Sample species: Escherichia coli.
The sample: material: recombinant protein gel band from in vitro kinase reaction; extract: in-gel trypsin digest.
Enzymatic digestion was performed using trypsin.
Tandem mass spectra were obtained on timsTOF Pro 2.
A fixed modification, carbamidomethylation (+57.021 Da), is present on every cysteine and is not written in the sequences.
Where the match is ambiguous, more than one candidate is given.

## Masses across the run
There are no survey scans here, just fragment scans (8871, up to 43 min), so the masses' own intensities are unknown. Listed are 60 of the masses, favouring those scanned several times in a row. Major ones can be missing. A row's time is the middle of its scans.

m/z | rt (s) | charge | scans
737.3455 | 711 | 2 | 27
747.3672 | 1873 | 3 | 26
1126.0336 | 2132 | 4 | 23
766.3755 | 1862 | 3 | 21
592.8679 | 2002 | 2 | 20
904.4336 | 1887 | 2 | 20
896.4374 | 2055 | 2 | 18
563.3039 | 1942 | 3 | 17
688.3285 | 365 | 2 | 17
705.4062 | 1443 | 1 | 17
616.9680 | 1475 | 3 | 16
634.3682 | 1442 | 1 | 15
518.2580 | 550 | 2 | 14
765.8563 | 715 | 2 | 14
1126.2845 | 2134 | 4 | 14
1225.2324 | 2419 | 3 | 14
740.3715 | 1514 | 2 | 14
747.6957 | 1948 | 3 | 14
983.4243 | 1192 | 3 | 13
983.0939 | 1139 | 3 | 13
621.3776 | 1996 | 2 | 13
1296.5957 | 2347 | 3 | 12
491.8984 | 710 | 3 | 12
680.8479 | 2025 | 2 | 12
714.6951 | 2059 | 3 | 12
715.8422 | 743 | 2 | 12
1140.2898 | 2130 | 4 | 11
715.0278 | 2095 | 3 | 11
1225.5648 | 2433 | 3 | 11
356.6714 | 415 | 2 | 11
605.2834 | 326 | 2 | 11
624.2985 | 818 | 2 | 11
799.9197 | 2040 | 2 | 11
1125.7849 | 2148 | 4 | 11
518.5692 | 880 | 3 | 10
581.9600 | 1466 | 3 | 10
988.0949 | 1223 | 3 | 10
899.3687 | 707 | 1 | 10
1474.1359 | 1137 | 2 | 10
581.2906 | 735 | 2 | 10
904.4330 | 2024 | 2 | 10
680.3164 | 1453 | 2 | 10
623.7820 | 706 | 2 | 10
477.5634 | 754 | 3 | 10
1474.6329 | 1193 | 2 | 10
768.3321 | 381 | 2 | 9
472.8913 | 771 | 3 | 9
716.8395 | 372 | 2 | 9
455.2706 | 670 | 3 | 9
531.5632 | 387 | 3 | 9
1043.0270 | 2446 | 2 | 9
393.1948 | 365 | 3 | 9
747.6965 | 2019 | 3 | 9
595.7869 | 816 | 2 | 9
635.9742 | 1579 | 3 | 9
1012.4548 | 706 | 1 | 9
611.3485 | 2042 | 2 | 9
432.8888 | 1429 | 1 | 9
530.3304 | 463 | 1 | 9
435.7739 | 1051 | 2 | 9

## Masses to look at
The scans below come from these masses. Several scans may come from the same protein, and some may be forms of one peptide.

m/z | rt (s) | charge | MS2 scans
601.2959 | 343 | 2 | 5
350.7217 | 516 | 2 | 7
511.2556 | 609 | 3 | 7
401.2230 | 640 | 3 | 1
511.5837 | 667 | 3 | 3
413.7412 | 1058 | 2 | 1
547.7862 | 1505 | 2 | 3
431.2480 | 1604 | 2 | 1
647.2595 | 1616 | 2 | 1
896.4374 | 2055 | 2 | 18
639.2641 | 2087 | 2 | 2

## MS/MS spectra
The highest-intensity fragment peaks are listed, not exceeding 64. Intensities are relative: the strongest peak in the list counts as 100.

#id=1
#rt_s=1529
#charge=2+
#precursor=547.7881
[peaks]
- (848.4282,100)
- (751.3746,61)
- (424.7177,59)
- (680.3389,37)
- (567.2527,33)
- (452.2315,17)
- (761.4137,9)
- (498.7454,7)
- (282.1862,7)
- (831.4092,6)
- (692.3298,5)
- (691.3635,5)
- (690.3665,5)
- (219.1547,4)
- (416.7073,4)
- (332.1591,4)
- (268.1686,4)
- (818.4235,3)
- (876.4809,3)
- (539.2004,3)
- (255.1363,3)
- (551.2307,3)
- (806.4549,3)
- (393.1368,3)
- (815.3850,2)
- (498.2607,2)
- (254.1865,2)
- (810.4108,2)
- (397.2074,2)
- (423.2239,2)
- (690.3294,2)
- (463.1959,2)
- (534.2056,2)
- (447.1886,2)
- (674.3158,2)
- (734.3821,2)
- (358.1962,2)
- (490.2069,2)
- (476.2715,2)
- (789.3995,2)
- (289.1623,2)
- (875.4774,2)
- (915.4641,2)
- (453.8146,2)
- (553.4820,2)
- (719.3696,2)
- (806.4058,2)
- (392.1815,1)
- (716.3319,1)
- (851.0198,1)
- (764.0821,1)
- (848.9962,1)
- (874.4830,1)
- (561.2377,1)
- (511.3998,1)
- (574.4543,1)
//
Ranked matches:
1. VFPAIDYNR 0.99
Ion assignments: y2 289.1623, y5-NH3^2 332.1591, int. IDY 392.1815, int. PAID 397.2074, y7^2 424.7177, y4 567.2527, int. PAIDYN 674.3158, y5 680.3389, y6 751.3746, b7 806.4058, y7-NH3 831.4092, y7 848.4282

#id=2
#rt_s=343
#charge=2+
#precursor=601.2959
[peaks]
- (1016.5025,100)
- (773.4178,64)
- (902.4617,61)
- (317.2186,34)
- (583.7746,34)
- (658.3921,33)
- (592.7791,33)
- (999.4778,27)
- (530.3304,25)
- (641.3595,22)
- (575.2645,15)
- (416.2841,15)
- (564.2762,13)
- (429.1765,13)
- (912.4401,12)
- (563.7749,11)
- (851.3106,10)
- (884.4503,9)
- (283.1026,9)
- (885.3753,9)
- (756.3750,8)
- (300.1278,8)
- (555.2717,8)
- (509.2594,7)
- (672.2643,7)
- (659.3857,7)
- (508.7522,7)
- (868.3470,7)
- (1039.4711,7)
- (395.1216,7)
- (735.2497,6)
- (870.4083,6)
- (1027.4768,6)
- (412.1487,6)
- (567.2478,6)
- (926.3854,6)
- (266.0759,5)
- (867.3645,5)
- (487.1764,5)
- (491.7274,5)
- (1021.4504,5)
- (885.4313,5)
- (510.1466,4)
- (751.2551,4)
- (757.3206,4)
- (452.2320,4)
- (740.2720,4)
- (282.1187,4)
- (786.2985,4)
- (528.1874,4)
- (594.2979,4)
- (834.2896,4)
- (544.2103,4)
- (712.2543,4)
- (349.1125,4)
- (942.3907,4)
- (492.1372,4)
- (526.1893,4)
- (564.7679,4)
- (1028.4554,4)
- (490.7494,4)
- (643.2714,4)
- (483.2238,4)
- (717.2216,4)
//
Ranked matches:
1. GQNEDQNVGIK 0.99
Ion assignments: b3-H2O 282.1187, b3-NH3 283.1026, b3 300.1278, y3 317.2186, b4-NH3 412.1487, y4 416.2841, b4 429.1765, int. QNED 487.1764, y9^2 508.7522, b5-H2O 526.1893, y5 530.3304, b5 544.2103, y10-H2O^2 563.7749, y10-NH3^2 564.2762, parent-NH3^2 592.7791, y6-NH3 641.3595, y6 658.3921, b6 672.2643, y7-NH3 756.3750, y7 773.4178, b7 786.2985, b8-H2O 867.3645, b8-NH3 868.3470, y8-H2O 884.4503, b8 885.3753, y8-NH3 885.4313, y8 902.4617, b9 942.3907, y9-NH3 999.4778, y9 1016.5025

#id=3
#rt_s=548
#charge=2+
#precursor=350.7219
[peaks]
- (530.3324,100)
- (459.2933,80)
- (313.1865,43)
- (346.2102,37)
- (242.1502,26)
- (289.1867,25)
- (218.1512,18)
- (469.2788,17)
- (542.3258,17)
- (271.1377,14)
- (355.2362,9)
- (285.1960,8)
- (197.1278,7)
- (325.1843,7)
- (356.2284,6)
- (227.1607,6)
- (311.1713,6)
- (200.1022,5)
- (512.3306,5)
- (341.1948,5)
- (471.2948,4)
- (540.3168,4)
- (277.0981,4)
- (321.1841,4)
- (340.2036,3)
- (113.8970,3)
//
Ranked matches:
1. AVALQAK 0.90
Ion assignments: int. QA 200.1022, y2 218.1512, b3 242.1502, int. ALQ 313.1865, y3 346.2102, b4 355.2362, y4 459.2933, y5 530.3324

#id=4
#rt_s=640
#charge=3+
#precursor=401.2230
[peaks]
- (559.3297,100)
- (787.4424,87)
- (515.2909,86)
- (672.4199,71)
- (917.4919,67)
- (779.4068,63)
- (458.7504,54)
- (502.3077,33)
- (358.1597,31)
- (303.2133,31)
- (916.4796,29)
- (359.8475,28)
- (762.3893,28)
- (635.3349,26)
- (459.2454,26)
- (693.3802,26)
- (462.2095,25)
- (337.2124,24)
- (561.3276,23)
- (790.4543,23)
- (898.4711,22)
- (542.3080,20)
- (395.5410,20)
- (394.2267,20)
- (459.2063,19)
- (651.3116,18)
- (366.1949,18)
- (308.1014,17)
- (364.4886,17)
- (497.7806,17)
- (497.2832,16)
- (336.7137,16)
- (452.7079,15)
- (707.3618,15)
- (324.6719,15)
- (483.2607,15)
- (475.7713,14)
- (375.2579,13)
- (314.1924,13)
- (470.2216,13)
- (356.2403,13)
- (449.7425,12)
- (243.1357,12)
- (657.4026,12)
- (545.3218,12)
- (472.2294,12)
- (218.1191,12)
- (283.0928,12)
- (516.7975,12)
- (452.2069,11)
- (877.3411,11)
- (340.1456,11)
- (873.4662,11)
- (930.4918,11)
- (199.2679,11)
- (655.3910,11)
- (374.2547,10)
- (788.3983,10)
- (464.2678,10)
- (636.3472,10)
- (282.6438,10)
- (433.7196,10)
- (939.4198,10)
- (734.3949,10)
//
Ranked matches:
1. ATLEDLGQAKR 0.99
Ion assignments: int. LE 243.1357, y2 303.2133, y6^2 336.7137, y3-H2O 356.2403, int. LED 358.1597, y3 374.2547, y7^2 394.2267, parent-NH3^3 395.5410, y8-H2O^2 449.7425, y8^2 458.7504, y4 502.3077, y9^2 515.2909, y5-NH3 542.3080, y5 559.3297, y6-NH3 655.3910, y6 672.4199, y7 787.4424, y8-H2O 898.4711, y8 916.4796

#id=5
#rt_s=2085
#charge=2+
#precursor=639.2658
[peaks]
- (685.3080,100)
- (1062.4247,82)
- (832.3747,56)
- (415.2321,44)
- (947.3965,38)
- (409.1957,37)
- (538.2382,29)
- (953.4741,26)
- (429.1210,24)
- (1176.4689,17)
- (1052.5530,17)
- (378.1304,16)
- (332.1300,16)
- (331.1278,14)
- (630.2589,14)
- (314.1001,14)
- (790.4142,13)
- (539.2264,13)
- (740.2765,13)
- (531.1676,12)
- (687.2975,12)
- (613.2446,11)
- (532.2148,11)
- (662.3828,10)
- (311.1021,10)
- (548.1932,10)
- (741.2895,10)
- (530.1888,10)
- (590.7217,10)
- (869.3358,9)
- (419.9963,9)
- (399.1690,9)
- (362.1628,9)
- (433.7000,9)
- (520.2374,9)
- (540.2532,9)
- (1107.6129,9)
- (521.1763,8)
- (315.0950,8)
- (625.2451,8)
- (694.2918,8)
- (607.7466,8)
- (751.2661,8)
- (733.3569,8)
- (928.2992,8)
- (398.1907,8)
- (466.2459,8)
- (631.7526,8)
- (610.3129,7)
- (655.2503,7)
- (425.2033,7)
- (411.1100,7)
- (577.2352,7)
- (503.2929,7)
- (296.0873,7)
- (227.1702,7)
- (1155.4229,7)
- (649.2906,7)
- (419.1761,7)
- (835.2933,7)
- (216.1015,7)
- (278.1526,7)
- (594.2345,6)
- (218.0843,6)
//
Ranked matches:
1. TNDDFFEMMK 0.99
Ion assignments: b2 216.1015, y2 278.1526, b3-NH3 314.1001, b3 331.1278, int. DDF 378.1304, y3 409.1957, b4-NH3 429.1210, y4 538.2382, parent-H2O^2 630.2589, y5 685.3080, b6 740.2765, y6 832.3747, b7 869.3358, y7 947.3965, y8 1062.4247, y9 1176.4689

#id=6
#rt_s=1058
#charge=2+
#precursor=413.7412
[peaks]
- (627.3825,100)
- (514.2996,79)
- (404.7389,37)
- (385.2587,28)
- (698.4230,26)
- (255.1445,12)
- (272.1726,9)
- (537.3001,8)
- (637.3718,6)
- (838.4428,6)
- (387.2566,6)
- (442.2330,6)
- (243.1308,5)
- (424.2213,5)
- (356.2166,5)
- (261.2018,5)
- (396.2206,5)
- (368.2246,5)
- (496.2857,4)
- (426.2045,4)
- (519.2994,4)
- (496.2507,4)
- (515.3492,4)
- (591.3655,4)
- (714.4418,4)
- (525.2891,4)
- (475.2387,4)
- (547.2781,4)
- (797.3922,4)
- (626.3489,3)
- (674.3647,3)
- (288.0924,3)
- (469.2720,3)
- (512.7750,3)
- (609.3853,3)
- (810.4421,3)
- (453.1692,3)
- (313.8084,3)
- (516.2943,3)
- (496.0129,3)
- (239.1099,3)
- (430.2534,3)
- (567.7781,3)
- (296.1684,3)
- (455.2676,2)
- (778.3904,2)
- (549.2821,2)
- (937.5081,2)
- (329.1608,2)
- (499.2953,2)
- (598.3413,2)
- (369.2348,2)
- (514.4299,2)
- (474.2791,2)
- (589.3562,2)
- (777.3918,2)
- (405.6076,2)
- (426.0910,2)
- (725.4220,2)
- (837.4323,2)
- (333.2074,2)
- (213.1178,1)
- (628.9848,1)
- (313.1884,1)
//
Ranked matches:
1. QALELPR 0.99
Ion assignments: y2-NH3 255.1445, y2 272.1726, b3 313.1884, int. LEL 356.2166, y3 385.2587, parent-H2O^2 404.7389, b4-H2O 424.2213, b4 442.2330, y4-H2O 496.2857, y4 514.2996, b5-H2O 537.3001, y5 627.3825, y6 698.4230

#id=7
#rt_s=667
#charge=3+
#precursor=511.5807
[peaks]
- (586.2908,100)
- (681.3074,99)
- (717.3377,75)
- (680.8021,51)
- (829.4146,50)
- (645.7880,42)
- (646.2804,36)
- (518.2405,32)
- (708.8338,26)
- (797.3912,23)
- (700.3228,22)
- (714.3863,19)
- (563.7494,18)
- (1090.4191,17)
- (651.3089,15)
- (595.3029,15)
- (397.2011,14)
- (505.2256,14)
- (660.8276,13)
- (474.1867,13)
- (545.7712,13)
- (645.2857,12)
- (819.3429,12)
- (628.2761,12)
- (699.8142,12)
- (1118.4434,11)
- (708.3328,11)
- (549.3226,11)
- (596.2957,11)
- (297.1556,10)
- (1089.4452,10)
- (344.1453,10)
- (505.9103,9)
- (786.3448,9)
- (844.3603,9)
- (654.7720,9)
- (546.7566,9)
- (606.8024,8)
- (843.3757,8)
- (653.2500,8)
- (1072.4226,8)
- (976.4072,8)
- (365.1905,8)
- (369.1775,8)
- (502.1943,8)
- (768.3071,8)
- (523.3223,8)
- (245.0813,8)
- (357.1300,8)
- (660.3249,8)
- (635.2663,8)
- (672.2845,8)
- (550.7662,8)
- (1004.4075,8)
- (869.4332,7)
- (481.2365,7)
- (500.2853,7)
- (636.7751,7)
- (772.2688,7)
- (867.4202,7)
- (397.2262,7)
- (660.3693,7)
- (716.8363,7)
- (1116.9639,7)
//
Ranked matches:
1. VN[Deamidated]EVNFDKPENAR 0.98
Ion assignments: b3 344.1453, y10^3 397.2011, parent-NH3^3 505.9103, y9^2 545.7712, y5 586.2908, y10^2 595.3029, y11-NH3^2 651.3089, y12-H2O^2 708.3328, y12-NH3^2 708.8338, y6 714.3863, y12^2 717.3377, b7 819.3429, y7 829.4146

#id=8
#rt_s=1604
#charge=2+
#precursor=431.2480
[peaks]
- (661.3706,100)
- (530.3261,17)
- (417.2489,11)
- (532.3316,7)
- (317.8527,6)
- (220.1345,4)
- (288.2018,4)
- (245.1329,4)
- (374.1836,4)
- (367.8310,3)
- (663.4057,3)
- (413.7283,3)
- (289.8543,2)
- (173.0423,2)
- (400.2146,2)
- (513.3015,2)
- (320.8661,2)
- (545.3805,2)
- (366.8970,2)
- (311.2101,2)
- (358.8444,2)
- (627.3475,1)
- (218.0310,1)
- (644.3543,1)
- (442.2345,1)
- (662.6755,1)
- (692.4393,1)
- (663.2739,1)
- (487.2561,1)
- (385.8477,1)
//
Ranked matches:
1. SIMIEIR 0.98
Ion assignments: int. IM 245.1329, y2 288.2018, y3-NH3 400.2146, y3 417.2489, int. IMIE 487.2561, y4-NH3 513.3015, y4 530.3261, y5-NH3 644.3543, y5 661.3706

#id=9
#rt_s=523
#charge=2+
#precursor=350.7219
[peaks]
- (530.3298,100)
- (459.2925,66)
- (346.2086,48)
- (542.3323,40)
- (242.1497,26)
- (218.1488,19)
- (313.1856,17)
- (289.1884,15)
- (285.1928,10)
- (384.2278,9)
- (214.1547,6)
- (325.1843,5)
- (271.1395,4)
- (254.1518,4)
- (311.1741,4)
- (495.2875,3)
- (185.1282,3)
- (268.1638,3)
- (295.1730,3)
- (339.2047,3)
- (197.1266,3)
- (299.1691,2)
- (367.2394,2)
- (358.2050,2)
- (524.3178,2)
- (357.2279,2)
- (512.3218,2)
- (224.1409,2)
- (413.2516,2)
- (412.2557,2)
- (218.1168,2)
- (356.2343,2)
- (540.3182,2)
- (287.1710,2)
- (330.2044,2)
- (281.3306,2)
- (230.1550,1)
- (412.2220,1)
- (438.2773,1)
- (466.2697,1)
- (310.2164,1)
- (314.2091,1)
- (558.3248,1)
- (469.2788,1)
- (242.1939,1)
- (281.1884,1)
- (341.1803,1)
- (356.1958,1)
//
Same precursor as scan 3 and at about the same time. The peaks in common include scan 3's b3, y2, y3, y4 and y5.
Ranked matches:
1. AVALQAK 0.70
2. VAAGAIAK 0.05
3. anything else 0.25
Ion assignments, assuming the first: int. AL 185.1282, a3 214.1547, y2 218.1488, b3-H2O 224.1409, b3 242.1497, int. ALQ 313.1856, y3 346.2086, int. VALQ 412.2557, y4 459.2925, b5-NH3 466.2697, y5 530.3298

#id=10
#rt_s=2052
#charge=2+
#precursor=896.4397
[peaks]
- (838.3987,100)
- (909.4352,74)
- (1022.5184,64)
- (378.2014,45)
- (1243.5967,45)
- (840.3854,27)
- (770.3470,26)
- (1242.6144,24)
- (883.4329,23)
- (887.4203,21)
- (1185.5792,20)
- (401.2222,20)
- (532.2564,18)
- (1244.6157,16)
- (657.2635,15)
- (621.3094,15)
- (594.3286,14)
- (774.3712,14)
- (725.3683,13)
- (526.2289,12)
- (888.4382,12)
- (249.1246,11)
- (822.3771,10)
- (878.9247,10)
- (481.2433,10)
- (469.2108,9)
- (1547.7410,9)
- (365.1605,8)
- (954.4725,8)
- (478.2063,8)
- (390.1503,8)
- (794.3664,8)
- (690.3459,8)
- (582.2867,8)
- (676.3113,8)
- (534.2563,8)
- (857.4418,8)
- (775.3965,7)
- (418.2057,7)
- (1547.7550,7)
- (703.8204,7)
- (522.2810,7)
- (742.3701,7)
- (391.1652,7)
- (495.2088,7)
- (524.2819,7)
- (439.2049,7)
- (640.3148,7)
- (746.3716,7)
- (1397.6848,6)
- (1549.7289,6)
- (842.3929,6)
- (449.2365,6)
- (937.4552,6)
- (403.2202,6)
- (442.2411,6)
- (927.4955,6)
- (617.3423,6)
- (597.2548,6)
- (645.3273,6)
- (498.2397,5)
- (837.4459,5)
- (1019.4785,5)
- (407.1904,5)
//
Ranked matches: unknown

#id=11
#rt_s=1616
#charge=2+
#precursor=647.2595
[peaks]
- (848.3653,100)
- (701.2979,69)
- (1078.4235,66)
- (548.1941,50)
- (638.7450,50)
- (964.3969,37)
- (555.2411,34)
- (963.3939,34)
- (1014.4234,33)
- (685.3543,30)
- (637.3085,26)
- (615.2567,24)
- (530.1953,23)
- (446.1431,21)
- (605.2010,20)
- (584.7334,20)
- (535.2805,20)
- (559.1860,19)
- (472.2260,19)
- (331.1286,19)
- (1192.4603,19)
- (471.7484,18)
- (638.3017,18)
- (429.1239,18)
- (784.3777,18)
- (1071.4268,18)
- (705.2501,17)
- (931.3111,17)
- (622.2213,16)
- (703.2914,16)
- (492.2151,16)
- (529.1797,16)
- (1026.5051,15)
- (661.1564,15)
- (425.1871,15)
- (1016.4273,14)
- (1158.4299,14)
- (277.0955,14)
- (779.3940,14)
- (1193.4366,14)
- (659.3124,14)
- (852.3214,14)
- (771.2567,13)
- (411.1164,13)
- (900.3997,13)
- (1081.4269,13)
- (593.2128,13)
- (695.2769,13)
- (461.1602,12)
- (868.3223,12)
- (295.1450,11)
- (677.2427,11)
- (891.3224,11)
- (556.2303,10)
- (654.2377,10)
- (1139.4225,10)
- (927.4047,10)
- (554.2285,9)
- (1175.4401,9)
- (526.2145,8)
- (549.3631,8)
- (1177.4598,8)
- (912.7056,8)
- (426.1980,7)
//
Relative to scan 5, the neutral mass is about 15.99 Da heavier. Shared peaks include scan 5's b3. Shifted by that mass: scan 5's y3 to 425.1871, y4 to 554.2285, y5 to 701.2979, y6 to 848.3653, y7 to 963.3939.
Ranked matches:
1. TNDDFFEMM[Oxidation]K 0.50
2. TNDDFFEM[Oxidation]MK 0.45
Ion assignments, assuming the first: b3 331.1286, y3 425.1871, b4-NH3 429.1239, y4 554.2285, b5 593.2128, parent-CH4SO^2 615.2567, parent-NH3^2 638.7450, y5 701.2979, y6 848.3653, y7 963.3939, y7+i 964.3969, y8-CH4SO 1014.4234, y8 1078.4235, y9-NH3 1175.4401, y9 1192.4603

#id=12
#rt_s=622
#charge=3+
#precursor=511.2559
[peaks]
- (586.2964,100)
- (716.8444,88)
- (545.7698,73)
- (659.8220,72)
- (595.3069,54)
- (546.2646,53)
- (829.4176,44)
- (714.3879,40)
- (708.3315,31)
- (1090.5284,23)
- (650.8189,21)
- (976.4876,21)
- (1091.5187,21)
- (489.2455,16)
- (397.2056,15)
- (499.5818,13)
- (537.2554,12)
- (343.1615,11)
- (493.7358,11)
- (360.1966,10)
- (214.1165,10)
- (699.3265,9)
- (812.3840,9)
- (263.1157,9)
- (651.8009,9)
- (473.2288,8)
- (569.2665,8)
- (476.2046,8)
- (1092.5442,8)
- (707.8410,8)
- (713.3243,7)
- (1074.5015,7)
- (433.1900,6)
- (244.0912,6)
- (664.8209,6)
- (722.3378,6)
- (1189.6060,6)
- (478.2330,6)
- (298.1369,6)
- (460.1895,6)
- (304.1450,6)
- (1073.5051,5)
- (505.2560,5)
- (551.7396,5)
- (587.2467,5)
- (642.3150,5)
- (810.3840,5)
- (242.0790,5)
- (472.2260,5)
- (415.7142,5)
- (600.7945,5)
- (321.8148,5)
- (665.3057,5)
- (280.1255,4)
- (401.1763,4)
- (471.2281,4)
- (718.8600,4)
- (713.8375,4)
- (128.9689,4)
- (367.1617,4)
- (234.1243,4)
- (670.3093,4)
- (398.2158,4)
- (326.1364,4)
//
Compared with scan 7, this peptide measures about 0.97 Da lighter. Recurring here: that scan's y5, y6, y7, y9^2, y10^2 and y10^3. Shifted by that mass, divided by the ion's charge: scan 7's b3 to 343.1615, y12^2 to 716.8444.
Ranked matches:
1. VNEVNFDKPENAR 0.99
Ion assignments: b2 214.1165, int. NE 244.0912, b3-NH3 326.1364, b3 343.1615, y3 360.1966, y10^3 397.2056, y4-H2O 471.2281, y12^3 478.2330, y4 489.2455, parent-H2O^3 505.2560, y9-NH3^2 537.2554, y9^2 545.7698, y5-NH3 569.2665, y5 586.2964, y10^2 595.3069, y11-H2O^2 650.8189, y11^2 659.8220, b12-H2O^2 670.3093, y12-H2O^2 707.8410, y12-NH3^2 708.3315, y6 714.3879, y12^2 716.8444, y7-NH3 812.3840, y7 829.4176, y8 976.4876, y9-NH3 1073.5051, y9-NH3+i 1074.5015, y9 1090.5284, y10 1189.6060

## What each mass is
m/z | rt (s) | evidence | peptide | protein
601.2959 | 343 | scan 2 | GQNEDQNVGIK | groEL
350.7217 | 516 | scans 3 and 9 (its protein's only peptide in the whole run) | AVALQAK | aslB (rests on one peptide)
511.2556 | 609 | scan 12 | VNEVNFDKPENAR | rho
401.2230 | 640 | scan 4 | ATLEDLGQAKR | groEL
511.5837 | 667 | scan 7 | VN[Deamidated]EVNFDKPENAR | rho
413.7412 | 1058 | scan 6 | QALELPR | tig
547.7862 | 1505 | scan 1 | VFPAIDYNR | rho
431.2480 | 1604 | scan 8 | SIMIEIR | sdhA
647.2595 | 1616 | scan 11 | TNDDFFEMM[Oxidation]K (site uncertain) | rho
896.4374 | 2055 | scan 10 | unassigned | -
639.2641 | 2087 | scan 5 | TNDDFFEMMK | rho

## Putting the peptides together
- Scans 1, 5, 7, 11 and 12: 3 peptides of Transcription termination factor Rho (rho, P0AG32). These scans cover residues 116-128, 354-362 and 408-417 of its 419 residues.
- Scans 2 and 4: 2 peptides of Chaperonin GroEL (groEL, P0A6F7). These scans cover residues 312-322 and 431-441 of its 548 residues.